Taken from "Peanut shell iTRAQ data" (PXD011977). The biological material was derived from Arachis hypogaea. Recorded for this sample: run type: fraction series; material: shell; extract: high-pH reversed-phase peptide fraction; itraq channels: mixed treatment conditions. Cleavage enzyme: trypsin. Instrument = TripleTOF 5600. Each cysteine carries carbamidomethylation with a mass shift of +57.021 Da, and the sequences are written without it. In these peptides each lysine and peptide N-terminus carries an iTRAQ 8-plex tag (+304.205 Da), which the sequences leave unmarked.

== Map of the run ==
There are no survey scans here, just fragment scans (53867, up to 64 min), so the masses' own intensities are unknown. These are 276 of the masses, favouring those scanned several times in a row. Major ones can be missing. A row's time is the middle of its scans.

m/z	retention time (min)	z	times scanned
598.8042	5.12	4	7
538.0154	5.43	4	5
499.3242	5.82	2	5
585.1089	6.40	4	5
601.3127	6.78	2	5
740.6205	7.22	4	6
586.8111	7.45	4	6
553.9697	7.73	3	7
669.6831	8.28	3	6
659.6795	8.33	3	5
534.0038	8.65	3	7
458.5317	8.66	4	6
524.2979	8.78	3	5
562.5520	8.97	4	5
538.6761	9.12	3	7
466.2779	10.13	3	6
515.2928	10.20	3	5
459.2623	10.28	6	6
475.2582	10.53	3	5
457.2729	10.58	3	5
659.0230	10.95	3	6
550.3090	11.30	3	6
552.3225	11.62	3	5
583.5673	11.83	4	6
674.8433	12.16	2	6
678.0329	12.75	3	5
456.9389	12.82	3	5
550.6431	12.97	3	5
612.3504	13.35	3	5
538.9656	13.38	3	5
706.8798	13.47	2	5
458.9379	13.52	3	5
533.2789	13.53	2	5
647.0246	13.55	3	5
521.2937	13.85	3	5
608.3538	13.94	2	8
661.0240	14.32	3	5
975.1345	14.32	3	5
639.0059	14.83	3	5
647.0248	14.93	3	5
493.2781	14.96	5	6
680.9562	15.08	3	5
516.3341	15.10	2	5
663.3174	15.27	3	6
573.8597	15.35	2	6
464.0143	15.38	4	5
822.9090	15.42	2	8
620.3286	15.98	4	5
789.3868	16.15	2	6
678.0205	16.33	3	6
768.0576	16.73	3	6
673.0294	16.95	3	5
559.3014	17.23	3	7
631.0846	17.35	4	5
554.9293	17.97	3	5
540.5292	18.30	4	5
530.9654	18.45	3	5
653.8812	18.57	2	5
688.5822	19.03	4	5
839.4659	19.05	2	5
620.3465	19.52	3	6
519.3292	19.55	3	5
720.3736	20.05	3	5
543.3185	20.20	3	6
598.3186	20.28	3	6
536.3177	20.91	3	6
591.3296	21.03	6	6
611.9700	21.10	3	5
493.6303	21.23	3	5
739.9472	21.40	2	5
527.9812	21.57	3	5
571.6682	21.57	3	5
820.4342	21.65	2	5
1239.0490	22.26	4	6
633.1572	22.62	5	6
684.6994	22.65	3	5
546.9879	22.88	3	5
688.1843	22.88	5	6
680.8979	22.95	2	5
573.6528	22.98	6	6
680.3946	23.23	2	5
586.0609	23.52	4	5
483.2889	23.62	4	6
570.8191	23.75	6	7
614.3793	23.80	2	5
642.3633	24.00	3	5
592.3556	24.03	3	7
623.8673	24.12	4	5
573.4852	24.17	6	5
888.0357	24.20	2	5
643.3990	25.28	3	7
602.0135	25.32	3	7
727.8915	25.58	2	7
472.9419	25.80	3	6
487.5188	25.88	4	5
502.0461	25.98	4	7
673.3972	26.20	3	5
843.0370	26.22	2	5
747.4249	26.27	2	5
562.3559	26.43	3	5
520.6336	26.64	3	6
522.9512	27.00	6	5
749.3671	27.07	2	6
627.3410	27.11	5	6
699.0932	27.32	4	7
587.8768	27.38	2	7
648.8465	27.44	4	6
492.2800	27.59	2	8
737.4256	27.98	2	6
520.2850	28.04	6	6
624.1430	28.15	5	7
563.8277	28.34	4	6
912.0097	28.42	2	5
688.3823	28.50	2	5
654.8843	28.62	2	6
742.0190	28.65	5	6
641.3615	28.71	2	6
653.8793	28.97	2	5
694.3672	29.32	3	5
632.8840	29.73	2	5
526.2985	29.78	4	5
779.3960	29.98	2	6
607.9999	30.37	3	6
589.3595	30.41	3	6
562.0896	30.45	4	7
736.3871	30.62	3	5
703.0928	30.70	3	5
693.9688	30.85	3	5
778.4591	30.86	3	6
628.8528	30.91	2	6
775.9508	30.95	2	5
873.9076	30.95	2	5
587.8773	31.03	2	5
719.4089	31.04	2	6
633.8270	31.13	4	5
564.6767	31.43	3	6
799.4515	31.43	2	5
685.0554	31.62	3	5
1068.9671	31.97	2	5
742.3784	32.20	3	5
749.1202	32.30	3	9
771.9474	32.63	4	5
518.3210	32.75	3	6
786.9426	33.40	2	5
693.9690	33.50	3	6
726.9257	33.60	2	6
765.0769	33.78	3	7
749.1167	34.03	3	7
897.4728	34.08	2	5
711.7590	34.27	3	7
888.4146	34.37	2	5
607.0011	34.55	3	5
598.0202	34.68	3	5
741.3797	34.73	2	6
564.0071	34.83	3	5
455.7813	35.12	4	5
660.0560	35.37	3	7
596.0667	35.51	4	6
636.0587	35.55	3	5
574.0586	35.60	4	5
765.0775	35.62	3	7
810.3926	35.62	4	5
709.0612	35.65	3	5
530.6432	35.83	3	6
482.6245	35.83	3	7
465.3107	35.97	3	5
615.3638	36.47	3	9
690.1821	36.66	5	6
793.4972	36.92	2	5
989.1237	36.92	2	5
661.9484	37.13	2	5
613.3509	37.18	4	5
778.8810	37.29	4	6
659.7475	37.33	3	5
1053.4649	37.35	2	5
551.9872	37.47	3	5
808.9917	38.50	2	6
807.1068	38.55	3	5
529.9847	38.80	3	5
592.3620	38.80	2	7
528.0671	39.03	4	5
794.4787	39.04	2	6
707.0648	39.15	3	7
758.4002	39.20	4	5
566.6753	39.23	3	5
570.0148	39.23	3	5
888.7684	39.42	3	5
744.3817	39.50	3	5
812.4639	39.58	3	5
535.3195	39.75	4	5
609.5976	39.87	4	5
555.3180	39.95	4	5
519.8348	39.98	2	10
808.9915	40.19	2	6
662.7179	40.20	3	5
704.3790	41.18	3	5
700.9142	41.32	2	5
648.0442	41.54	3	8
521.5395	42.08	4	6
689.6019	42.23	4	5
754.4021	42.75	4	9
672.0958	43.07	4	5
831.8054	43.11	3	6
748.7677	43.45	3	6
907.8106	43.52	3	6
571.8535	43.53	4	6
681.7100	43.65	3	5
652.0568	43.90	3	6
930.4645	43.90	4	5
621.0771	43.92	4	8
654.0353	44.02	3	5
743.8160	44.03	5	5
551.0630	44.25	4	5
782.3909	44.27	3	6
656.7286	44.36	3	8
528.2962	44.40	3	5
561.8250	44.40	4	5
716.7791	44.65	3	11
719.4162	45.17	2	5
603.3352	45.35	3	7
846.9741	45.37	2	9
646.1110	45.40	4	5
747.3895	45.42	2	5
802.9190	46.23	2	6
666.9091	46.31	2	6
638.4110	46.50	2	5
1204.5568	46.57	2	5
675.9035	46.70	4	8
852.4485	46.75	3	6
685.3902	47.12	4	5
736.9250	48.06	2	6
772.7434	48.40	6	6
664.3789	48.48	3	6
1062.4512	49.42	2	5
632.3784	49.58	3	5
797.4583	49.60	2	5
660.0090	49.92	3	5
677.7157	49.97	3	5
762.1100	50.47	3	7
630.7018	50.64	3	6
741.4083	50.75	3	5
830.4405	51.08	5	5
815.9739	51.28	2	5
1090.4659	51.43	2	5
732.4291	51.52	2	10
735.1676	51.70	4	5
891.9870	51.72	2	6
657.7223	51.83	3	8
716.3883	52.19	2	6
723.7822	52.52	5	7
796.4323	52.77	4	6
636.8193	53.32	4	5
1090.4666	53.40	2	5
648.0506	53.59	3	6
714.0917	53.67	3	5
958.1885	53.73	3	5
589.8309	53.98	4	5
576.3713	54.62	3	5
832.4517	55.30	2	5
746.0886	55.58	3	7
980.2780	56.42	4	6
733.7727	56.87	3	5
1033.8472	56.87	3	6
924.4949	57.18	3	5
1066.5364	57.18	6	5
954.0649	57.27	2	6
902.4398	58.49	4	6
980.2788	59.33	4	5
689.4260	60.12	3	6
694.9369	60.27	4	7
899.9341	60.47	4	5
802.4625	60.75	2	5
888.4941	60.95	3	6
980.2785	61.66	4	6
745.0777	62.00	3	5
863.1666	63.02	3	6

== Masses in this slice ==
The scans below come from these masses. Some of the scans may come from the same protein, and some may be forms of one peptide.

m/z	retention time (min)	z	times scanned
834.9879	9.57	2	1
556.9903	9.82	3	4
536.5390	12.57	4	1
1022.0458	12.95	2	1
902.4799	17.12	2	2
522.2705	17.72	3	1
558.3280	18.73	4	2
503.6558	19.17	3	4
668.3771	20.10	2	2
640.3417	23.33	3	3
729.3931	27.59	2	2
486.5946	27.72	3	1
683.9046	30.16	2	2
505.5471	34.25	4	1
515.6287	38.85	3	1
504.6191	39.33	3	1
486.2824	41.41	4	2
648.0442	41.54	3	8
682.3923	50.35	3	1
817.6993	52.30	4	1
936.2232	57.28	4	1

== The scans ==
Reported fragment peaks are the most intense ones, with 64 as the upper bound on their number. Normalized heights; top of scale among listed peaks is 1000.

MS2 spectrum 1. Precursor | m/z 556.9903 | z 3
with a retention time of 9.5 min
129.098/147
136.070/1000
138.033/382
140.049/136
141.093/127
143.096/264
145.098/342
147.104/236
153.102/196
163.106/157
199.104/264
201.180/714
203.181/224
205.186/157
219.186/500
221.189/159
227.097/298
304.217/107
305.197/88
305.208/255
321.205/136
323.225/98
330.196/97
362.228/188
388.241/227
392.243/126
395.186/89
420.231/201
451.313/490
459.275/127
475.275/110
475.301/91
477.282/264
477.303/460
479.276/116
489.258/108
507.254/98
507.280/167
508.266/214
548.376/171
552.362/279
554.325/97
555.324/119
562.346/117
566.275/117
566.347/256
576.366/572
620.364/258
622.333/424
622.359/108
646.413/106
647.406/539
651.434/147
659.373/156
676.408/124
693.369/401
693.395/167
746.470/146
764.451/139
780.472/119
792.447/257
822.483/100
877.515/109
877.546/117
Sequence: STEAVPEVTK
Certainty: 99%
Source protein: Phosphatidate cytidylyltransferase (Ahy_A04g021136, A0A445DJS7)
Labelled peaks:
451.313: y1
552.362: y2
651.434: y3
780.472: y4
392.243: b1
622.333: b3
693.369: b4
475.275: b2-H2O

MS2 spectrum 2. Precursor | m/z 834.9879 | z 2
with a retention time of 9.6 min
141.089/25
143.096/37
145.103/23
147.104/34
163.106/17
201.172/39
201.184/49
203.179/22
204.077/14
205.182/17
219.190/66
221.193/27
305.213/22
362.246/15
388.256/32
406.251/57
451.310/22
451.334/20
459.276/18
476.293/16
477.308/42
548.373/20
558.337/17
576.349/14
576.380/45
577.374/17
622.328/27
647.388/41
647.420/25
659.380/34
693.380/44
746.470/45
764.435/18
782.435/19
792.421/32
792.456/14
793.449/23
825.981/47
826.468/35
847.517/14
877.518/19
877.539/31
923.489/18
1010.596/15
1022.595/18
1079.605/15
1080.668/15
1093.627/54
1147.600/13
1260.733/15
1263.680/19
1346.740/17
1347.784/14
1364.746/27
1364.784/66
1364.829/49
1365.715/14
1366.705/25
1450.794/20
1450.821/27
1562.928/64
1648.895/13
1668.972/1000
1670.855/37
Same neutral mass as scan 1, in a different charge state and at about the same time. Recurring here: scan 1's b3, b4 and y1.
Sequence: STEAVPEVTK
Certainty: 55%
Source protein: Phosphatidate cytidylyltransferase (Ahy_A04g021136, A0A445DJS7), if the peptide is right
Labelled peaks:
451.310: y1
877.539: y5
622.328: b3
693.380: b4
792.456: b5
1260.733: y9-NH3
825.981: parent-H2O++
826.468: parent-NH3++
1668.972: parent

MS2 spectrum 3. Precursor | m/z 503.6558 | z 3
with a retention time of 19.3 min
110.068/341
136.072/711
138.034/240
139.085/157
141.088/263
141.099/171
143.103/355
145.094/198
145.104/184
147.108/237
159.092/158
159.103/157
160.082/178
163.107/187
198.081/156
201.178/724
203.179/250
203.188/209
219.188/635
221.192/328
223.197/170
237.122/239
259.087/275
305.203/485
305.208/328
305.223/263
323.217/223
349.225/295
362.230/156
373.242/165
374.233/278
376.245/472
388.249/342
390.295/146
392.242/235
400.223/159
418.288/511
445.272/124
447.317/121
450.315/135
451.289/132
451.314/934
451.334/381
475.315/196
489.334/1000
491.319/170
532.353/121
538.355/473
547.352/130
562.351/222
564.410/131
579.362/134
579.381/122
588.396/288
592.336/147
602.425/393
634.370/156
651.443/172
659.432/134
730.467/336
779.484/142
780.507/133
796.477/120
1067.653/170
Sequence: ALVAAGASIK
Certainty: 99%
Source protein: Uncharacterized protein (Ahy_A01g000485, A0A445EKM8)
Labelled peaks:
451.314: y1
779.484: y5
376.245: b1
489.334: b2
588.396: b3
659.432: b4
730.467: b5
305.208: intact tag

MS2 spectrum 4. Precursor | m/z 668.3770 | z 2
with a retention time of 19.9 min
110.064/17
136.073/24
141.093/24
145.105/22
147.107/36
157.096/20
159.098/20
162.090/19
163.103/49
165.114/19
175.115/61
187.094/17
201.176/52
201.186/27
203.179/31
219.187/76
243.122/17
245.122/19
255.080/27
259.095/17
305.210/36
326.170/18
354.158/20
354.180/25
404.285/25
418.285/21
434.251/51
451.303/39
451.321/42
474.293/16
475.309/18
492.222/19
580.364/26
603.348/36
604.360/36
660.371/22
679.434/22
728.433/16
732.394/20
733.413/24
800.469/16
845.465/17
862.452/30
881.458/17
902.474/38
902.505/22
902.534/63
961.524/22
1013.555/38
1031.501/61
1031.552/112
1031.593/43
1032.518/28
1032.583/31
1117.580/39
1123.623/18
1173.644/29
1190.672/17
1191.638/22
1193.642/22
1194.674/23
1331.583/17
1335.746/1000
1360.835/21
Sequence: EGLEEVISR
Certainty: 90%
Source protein: Prefoldin subunit 2 (Ahy_A07g036891, A0A445CHA5)
Labelled peaks:
603.348: y5
732.394: y6
845.465: y7
902.505: y8
434.251: b1
604.360: b3
733.413: b4
862.452: b5
961.524: b6
245.122: y2-NH3
1335.746: parent

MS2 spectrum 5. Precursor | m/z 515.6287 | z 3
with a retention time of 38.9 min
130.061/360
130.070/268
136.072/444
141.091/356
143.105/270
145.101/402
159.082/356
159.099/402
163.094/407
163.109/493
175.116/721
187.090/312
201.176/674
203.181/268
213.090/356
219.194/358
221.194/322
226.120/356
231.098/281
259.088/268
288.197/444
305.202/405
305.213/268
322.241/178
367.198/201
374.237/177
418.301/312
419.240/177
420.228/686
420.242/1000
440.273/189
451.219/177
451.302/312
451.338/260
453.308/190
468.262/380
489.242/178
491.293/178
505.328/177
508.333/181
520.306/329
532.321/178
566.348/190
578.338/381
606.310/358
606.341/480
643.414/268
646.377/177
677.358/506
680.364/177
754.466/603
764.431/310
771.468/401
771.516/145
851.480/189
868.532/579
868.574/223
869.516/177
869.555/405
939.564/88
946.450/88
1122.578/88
Sequence: DWAPQLEILR
Certainty: 99%
Source protein: Glycosyltransferase (Ahy_A03g015500, A0A445E0J6)
Labelled peaks:
175.116: y1
643.414: y5
771.468: y6
868.532: y7
939.564: y8
420.242: b1
606.310: b2
677.358: b3
305.213: intact tag

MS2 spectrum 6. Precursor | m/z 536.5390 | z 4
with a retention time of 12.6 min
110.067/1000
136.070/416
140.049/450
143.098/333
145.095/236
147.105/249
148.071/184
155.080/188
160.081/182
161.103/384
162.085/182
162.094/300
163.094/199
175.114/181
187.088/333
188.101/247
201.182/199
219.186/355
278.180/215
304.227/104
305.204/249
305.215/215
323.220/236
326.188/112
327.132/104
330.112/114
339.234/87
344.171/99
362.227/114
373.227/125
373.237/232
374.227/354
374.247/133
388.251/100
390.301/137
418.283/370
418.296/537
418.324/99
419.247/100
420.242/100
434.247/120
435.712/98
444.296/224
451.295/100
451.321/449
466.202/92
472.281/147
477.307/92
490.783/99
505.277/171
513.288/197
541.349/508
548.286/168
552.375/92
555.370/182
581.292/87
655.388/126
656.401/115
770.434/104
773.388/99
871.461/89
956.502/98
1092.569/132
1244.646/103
Sequence: IHVYYAHGQDNPGLVR
Certainty: 90%
Source protein: CG-1 domain-containing protein (Ahy_Scaffold6g108148, A0A444WPP0)
Labelled peaks:
444.296: y4
541.349: y5
655.388: y6
770.434: y7
1092.569: y10
418.296: b1
555.370: b2
278.180: b2++
490.783: b5++
390.301: a1
305.215: intact tag

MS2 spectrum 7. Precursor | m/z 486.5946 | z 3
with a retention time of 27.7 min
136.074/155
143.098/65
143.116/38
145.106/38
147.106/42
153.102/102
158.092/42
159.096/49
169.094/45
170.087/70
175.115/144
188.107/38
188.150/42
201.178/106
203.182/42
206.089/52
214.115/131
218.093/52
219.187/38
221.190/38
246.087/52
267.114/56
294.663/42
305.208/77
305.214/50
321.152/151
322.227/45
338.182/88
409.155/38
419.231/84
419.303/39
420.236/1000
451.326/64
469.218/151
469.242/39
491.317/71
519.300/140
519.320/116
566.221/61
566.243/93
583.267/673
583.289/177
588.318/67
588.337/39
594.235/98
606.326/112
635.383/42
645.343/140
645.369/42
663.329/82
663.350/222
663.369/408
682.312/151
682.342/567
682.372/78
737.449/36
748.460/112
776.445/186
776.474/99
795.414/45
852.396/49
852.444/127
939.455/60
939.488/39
Sequence: DVSGLVNMYR
Certainty: 99%
Source protein: Alpha-galactosidase (Ahy_A03g010637, A0A445DN10)
Labelled peaks:
338.182: y2
469.218: y3
583.267: y4
682.342: y5
795.414: y6
852.444: y7
939.488: y8
420.236: b1
519.300: b2
663.369: b4
776.445: b5
158.092: y1-NH3
321.152: y2-NH3
566.243: y4-NH3
588.337: b3-H2O
645.343: b4-H2O
491.317: a2
409.155: internal-NMY
136.074: imm. Y
305.214: intact tag

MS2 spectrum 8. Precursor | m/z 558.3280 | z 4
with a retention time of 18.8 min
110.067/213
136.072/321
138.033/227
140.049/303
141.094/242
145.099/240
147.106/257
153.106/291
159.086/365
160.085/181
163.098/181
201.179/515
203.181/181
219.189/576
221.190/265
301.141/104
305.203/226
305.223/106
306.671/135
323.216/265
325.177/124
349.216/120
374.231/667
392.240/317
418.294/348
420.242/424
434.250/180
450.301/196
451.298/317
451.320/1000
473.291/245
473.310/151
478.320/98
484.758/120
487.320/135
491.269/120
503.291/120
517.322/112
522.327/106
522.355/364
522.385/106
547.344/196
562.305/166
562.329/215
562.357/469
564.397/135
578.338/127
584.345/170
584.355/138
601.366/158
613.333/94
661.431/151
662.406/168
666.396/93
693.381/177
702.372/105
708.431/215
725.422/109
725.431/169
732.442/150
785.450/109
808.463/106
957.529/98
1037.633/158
Sequence: no confident match

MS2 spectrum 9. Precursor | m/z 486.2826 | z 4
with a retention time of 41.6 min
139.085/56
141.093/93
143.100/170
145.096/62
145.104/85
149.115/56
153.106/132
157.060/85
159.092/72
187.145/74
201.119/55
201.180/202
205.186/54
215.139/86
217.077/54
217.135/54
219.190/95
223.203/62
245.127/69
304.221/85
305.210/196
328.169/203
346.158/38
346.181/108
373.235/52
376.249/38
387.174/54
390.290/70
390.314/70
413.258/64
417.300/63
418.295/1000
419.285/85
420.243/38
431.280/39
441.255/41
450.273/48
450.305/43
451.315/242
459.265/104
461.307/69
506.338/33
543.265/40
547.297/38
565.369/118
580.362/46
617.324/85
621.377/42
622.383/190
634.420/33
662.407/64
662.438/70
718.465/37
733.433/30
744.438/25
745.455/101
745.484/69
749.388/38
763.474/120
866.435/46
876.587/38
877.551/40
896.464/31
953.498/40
Sequence: LPFTLLSDEGNK
Certainty: 99%
Source protein: Peroxiredoxin Q, chloroplastic (Ahy_B03g065230, A0A445A145)
Labelled peaks:
451.315: y1
565.369: y2
622.383: y3
866.435: y5
953.498: y6
418.295: b1
662.407: b3
763.474: b4
745.455: b4-H2O
634.420: a3
305.210: intact tag

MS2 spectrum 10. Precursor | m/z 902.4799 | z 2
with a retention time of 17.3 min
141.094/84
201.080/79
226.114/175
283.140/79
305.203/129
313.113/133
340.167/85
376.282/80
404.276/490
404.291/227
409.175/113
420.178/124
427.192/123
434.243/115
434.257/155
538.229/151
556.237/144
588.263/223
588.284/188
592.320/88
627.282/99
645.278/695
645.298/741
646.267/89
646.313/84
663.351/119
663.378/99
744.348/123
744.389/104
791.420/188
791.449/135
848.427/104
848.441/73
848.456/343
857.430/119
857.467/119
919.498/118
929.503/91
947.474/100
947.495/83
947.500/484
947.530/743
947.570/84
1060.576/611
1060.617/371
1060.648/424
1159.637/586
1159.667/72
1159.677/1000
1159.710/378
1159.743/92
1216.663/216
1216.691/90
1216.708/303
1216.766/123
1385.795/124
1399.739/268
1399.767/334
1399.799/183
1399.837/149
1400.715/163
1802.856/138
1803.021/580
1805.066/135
Sequence: EGTAQGVLVGPAGGSEA
Certainty: 99%
Source protein: Prefoldin subunit 2 (Ahy_A07g036891, A0A445CHA5)
Labelled peaks:
420.178: y5
588.263: y7
645.278: y8
744.348: y9
857.430: y10
434.257: b1
592.320: b3
663.351: b4
791.420: b5
848.441: b6
947.500: b7
1060.576: b8
1159.667: b9
1216.691: b10
627.282: y8-H2O
929.503: b7-H2O
283.140: internal-GPAG

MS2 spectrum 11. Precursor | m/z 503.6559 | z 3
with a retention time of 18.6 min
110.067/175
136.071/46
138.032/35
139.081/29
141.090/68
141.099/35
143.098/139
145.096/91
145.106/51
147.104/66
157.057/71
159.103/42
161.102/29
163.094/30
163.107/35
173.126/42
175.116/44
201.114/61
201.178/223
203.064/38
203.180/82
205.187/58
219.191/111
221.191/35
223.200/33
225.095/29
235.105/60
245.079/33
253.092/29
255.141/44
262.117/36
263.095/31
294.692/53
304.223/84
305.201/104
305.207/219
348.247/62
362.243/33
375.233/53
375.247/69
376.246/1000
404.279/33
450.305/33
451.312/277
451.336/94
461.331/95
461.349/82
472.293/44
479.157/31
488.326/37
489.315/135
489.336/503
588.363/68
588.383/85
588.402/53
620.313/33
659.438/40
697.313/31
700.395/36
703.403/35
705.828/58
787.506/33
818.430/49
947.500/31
The same precursor as scan 3. Shared peaks include that scan's b1, b2, b3, b4 and y1.
Sequence: ALVAAGASIK
Certainty: 99%
Source protein: Uncharacterized protein (Ahy_A01g000485, A0A445EKM8)
Labelled peaks:
451.312: y1
376.246: b1
489.336: b2
588.402: b3
659.438: b4
787.506: b6
461.331: a2

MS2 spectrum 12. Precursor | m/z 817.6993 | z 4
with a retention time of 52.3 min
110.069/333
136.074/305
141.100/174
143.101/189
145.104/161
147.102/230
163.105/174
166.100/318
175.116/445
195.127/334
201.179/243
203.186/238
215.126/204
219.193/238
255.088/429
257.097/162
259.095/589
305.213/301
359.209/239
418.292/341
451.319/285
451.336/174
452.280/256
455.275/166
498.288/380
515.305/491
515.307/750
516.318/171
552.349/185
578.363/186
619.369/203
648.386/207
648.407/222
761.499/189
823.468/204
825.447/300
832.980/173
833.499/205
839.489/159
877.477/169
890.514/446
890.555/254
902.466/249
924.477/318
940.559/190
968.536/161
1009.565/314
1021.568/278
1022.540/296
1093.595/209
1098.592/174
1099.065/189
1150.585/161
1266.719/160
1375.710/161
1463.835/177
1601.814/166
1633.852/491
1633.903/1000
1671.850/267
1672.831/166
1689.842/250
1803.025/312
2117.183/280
Sequence: ITELEMEVSEHSLVVNAIQPLDPSRR selected as M+1
Certainty: 90%
Source protein: Prefoldin subunit 2 (Ahy_A07g036891, A0A445CHA5)
Labelled peaks:
175.116: y1
515.305: y4
968.536: y8
832.980: y15++
2117.183: y19
418.292: b1
648.386: b3
890.514: b5
1021.568: b6
1150.585: b7
1689.842: b12
1671.850: b12-H2O
110.069: imm. H
305.213: intact tag

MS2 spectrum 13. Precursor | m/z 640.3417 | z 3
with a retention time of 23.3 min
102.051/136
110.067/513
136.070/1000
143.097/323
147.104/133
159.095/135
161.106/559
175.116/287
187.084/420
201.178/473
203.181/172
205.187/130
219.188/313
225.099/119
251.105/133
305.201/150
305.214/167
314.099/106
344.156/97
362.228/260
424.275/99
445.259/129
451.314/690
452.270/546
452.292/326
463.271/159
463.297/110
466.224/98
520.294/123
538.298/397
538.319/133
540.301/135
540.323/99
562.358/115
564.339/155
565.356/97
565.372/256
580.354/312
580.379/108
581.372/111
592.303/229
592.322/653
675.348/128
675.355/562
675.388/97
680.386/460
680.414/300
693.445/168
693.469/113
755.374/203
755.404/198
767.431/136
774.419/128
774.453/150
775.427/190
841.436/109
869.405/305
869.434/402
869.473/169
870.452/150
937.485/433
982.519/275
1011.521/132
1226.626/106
Sequence: GTEYNLYVHSYLR
Certainty: 99%
Source protein: Apyrase (Ahy_A06g029303, A0A445CT07)
Labelled peaks:
175.116: y1
538.298: y4
675.355: y5
774.419: y6
937.485: y7
362.228: b1
592.322: b3
755.374: b4
869.434: b5
982.519: b6
520.294: y4-H2O
1226.626: b8-H2O
564.339: a3
841.436: a5

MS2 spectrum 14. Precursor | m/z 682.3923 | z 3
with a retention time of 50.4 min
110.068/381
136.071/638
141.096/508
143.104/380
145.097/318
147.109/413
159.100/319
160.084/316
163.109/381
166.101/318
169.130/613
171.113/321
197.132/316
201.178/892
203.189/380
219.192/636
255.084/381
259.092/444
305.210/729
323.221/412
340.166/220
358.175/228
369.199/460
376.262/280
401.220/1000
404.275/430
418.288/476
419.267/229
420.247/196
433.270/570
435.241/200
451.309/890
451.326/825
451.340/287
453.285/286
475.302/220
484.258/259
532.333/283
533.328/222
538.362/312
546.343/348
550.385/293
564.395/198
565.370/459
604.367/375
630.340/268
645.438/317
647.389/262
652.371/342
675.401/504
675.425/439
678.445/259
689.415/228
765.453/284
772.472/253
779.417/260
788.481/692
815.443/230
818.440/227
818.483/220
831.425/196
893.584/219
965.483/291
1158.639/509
Sequence: AGIEIVPVFISVDPER
Certainty: 60%
Source protein: Thioredoxin domain-containing protein (Ahy_A04g019121, A0A445DFB3), if the peptide is right
Labelled peaks:
401.220: y3
433.270: b2
675.401: b4
788.481: b5
305.210: intact tag

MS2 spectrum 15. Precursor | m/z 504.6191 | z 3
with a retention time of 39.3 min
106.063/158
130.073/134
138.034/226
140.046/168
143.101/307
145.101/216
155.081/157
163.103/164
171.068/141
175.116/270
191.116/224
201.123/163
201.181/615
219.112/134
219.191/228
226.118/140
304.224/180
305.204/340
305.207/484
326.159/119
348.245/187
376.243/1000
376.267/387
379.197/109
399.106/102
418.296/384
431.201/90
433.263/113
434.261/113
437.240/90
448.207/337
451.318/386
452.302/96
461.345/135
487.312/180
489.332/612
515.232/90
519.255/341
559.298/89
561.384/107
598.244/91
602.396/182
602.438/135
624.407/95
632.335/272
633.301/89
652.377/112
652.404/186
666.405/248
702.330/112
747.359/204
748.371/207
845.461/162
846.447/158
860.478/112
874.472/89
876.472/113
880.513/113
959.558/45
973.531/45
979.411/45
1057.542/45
Sequence: ISFIDLAGSER
Certainty: 50%
Other contenders: LSFIDLAGSER - 50%
Source protein: Kinesin-like protein (Ahy_B01g055676, A0A445AWS3)
Labelled peaks under the best match:
175.116: y1
448.207: y4
519.255: y5
632.335: y6
747.359: y7
418.296: b1
652.404: b3
880.513: b5
487.312: b2-H2O
624.407: a3

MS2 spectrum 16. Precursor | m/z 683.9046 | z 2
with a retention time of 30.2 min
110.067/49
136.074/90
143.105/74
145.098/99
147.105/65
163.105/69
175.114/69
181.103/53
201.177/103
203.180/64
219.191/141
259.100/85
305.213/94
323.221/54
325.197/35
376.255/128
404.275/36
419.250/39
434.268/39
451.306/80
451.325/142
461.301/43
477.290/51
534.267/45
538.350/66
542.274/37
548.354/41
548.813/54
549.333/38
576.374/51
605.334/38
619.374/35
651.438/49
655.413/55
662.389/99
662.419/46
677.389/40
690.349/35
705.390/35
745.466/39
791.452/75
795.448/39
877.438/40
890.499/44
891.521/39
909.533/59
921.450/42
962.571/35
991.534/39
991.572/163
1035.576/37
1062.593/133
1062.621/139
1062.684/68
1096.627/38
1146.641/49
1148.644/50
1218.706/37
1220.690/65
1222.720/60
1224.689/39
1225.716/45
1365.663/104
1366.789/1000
Sequence: ATVEFGILGR
Certainty: 90%
Source protein: RING-type domain-containing protein (Ahy_B10g106118, A0A444X9U0)
Labelled peaks:
791.452: y7
991.572: y9
376.255: b1
576.374: b3

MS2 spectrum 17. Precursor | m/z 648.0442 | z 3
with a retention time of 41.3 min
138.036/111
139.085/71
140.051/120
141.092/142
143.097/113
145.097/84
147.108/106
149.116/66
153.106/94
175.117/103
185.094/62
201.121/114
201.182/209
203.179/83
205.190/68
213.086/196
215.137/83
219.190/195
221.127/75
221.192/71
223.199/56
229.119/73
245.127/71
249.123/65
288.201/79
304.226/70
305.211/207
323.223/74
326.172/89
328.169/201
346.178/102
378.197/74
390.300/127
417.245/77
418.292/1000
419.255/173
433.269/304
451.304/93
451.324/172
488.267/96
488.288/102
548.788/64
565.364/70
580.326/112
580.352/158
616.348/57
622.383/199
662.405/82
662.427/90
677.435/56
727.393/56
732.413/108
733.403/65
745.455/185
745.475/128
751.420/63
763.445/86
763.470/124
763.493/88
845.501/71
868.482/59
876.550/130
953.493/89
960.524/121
Same neutral mass as scan 9, in a different charge state and at about the same time. Recurring here: scan 9's b1, b4, y1, y2, y3 and y6.
Sequence: LPFTLLSDEGNK
Certainty: 99%
Source protein: Peroxiredoxin Q, chloroplastic (Ahy_B03g065230, A0A445A145)
Labelled peaks:
451.324: y1
565.364: y2
622.383: y3
751.420: y4
953.493: y6
418.292: b1
662.427: b3
763.470: b4
876.550: b5
733.403: y4-H2O
745.455: b4-H2O
390.300: a1
328.169: internal-PFT-H2O
346.178: internal-PFT
305.211: intact tag

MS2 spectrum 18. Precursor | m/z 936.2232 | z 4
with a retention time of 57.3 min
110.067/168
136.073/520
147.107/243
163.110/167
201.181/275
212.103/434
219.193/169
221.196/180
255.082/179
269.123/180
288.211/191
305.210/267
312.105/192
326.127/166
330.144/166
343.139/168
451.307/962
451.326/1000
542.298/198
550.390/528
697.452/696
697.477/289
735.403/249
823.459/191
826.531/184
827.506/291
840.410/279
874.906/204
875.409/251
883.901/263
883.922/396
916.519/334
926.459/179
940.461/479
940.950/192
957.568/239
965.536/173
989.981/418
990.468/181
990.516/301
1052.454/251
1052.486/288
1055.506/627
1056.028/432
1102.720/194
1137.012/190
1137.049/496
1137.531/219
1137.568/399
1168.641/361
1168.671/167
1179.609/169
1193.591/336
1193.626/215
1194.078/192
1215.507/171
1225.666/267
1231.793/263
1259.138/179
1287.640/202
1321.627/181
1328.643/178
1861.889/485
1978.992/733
Sequence: TAEEDSDYLVDHSIVMYLMGPNMEFVK
Certainty: 90%
Source protein: Thioredoxin domain-containing protein (Ahy_A04g019121, A0A445DFB3)
Labelled peaks:
451.326: y1
550.390: y2
697.452: y3
1168.641: y7
1225.666: y8
735.403: y10++
1052.454: b7
1328.643: b9
840.410: b12++
883.901: b13++
940.461: b14++
1978.992: b15
989.981: b15++
1055.506: b16++
1137.049: b17++
1193.591: b18++
1287.640: b20++
874.906: b13-H2O++
1861.889: b14-H2O
212.103: internal-PN
136.073: imm. Y
875.409: b13-H2O++ isotope

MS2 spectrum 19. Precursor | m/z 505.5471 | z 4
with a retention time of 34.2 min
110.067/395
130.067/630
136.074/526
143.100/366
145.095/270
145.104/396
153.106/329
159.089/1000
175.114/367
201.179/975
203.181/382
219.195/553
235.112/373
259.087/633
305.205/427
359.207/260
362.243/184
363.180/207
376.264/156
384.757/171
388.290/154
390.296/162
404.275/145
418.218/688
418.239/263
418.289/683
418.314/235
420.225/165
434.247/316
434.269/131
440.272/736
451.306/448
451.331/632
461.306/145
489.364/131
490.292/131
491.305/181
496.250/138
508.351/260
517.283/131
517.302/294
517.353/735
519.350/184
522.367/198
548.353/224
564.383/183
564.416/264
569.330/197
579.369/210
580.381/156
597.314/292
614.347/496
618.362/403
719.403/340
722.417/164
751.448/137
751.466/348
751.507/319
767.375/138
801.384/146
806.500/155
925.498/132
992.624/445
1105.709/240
Sequence: LVPHQLIVSNPVWGR
Certainty: 99%
Source protein: 50S ribosomal protein L22, chloroplastic (Ahy_B06g079801, A0A444YG55)
Labelled peaks:
418.218: y3
517.283: y4
614.347: y5
418.289: b1
751.466: b4
440.272: b5++
992.624: b6
1105.709: b7
597.314: y5-NH3
390.296: a1
489.364: a2
363.180: internal-PHQ

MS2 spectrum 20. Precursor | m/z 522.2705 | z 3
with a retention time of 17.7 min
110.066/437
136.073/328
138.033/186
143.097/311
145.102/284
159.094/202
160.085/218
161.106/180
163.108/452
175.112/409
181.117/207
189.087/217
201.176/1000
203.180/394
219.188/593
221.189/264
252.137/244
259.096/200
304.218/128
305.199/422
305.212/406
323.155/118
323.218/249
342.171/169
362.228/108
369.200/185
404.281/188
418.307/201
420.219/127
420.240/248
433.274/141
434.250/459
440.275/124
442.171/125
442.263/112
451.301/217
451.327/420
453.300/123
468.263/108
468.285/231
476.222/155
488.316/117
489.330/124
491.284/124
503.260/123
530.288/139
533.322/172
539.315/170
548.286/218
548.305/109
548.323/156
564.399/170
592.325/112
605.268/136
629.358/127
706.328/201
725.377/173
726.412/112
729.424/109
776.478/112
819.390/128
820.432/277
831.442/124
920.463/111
Sequence: ENPTLTEWDR
Certainty: 85%
Source protein: EF-hand domain-containing protein (Ahy_B06g081305, A0A444YKY5)
Labelled peaks:
476.222: y3
605.268: y4
706.328: y5
819.390: y6
920.463: y7
434.250: b1
548.305: b2
530.288: b2-H2O
159.094: imm. W
305.212: intact tag

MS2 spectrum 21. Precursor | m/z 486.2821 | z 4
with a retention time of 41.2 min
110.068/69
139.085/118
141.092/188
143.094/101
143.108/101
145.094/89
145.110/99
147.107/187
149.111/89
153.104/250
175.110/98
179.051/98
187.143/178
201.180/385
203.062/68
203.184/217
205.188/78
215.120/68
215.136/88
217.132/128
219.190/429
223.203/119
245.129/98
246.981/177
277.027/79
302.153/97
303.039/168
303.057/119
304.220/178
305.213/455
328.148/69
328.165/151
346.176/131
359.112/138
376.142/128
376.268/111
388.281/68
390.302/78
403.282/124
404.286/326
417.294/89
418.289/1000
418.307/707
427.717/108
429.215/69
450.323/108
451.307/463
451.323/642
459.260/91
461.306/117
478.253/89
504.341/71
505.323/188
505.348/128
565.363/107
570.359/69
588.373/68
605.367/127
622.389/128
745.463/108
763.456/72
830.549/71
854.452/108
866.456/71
The same precursor as scan 9 and at about the same time. The peaks in common include scan 9's b1, b4, y1, y2 and y3.
Sequence: LPFTLLSDEGNK
Certainty: 99%
Source protein: Peroxiredoxin Q, chloroplastic (Ahy_B03g065230, A0A445A145)
Labelled peaks:
451.323: y1
565.363: y2
622.389: y3
866.456: y5
418.289: b1
763.456: b4
605.367: y3-NH3
745.463: b4-H2O
390.302: a1
328.165: internal-PFT-H2O
346.176: internal-PFT
459.260: internal-PFTL
305.213: intact tag

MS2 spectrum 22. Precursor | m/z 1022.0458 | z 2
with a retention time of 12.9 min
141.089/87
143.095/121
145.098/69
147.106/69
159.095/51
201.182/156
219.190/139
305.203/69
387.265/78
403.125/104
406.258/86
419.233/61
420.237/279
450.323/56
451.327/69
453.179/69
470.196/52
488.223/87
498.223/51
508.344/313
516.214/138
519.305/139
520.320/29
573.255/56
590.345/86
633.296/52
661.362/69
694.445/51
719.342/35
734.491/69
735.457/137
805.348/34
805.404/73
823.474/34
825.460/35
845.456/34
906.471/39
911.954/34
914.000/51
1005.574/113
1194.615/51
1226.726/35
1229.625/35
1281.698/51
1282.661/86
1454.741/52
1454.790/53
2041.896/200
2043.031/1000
Sequence: DVAATSGAEGGEWGK
Certainty: 99%
Source protein: Thioredoxin domain-containing protein (Ahy_A06g027309, A0A445CN95)
Labelled peaks:
451.327: y1
508.344: y2
823.474: y4
1194.615: y9
420.237: b1
519.305: b2
590.345: b3
906.471: b7

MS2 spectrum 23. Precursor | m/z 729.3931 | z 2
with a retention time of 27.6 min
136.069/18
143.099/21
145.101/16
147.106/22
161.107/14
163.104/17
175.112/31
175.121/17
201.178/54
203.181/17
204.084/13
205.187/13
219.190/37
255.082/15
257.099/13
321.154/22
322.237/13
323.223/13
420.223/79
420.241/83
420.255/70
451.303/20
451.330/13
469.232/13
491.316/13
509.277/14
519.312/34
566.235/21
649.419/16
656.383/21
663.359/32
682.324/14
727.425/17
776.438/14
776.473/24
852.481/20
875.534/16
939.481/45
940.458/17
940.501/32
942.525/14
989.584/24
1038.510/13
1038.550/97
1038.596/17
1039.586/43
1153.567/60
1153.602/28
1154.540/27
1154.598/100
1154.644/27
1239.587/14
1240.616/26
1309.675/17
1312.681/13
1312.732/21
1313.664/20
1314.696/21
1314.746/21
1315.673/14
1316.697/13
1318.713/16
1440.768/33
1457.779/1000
The same neutral mass as scan 7, in a different charge state and at about the same time. Recurring here: scan 7's b1, b2, b4, b5 and y8.
Sequence: DVSGLVNMYR
Certainty: 90%
Source protein: Alpha-galactosidase (Ahy_A03g010637, A0A445DN10)
Labelled peaks:
175.121: y1
469.232: y3
682.324: y5
939.481: y8
1038.550: y9
420.241: b1
519.312: b2
663.359: b4
776.438: b5
875.534: b6
321.154: y2-NH3
566.235: y4-NH3
491.316: a2
1457.779: parent

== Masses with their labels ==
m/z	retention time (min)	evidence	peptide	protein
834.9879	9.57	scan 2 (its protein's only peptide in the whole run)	STEAVPEVTK (uncertain)	Phosphatidate cytidylyltransferase (A0A445DJS7), if the peptide is right (rests on one peptide)
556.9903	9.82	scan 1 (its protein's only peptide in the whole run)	STEAVPEVTK	Phosphatidate cytidylyltransferase (A0A445DJS7) (rests on one peptide)
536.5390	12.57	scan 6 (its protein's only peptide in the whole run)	IHVYYAHGQDNPGLVR	CG-1 domain-containing protein (A0A444WPP0) (rests on one peptide)
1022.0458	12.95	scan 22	DVAATSGAEGGEWGK	Thioredoxin domain-containing protein (A0A445CN95)
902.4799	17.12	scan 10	EGTAQGVLVGPAGGSEA	Prefoldin subunit 2 (A0A445CHA5)
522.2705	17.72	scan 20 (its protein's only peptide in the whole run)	ENPTLTEWDR	EF-hand domain-containing protein (A0A444YKY5) (rests on one peptide)
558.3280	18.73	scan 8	no label	-
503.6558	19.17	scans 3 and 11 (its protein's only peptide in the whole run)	ALVAAGASIK	Uncharacterized protein (A0A445EKM8) (rests on one peptide)
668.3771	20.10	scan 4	EGLEEVISR	Prefoldin subunit 2 (A0A445CHA5)
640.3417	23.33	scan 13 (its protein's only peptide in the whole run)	GTEYNLYVHSYLR	Apyrase (A0A445CT07) (rests on one peptide)
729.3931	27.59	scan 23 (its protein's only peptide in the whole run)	DVSGLVNMYR	Alpha-galactosidase (A0A445DN10) (rests on one peptide)
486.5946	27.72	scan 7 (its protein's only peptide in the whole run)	DVSGLVNMYR	Alpha-galactosidase (A0A445DN10) (rests on one peptide)
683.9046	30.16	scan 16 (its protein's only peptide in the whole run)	ATVEFGILGR	RING-type domain-containing protein (A0A444X9U0) (rests on one peptide)
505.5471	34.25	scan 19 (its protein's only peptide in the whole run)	LVPHQLIVSNPVWGR	50S ribosomal protein L22, chloroplastic (A0A444YG55) (rests on one peptide)
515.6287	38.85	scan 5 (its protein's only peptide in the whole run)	DWAPQLEILR	Glycosyltransferase (A0A445E0J6) (rests on one peptide)
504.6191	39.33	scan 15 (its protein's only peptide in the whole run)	ISFIDLAGSER (I or L uncertain)	Kinesin-like protein (A0A445AWS3) (rests on one peptide)
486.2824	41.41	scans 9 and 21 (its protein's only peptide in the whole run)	LPFTLLSDEGNK	Peroxiredoxin Q, chloroplastic (A0A445A145) (rests on one peptide)
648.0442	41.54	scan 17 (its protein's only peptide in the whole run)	LPFTLLSDEGNK	Peroxiredoxin Q, chloroplastic (A0A445A145) (rests on one peptide)
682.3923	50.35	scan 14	AGIEIVPVFISVDPER (uncertain)	Thioredoxin domain-containing protein (A0A445DFB3), if the peptide is right
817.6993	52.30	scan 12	ITELEMEVSEHSLVVNAIQPLDPSRR selected as M+1	Prefoldin subunit 2 (A0A445CHA5)
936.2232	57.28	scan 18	TAEEDSDYLVDHSIVMYLMGPNMEFVK	Thioredoxin domain-containing protein (A0A445DFB3)

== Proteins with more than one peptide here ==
- Scans 4, 10 and 12: 3 peptides of Prefoldin subunit 2 (Ahy_A07g036891, A0A445CHA5). These scans cover residues 247-272, 298-306 and 344-360 of its 360 residues.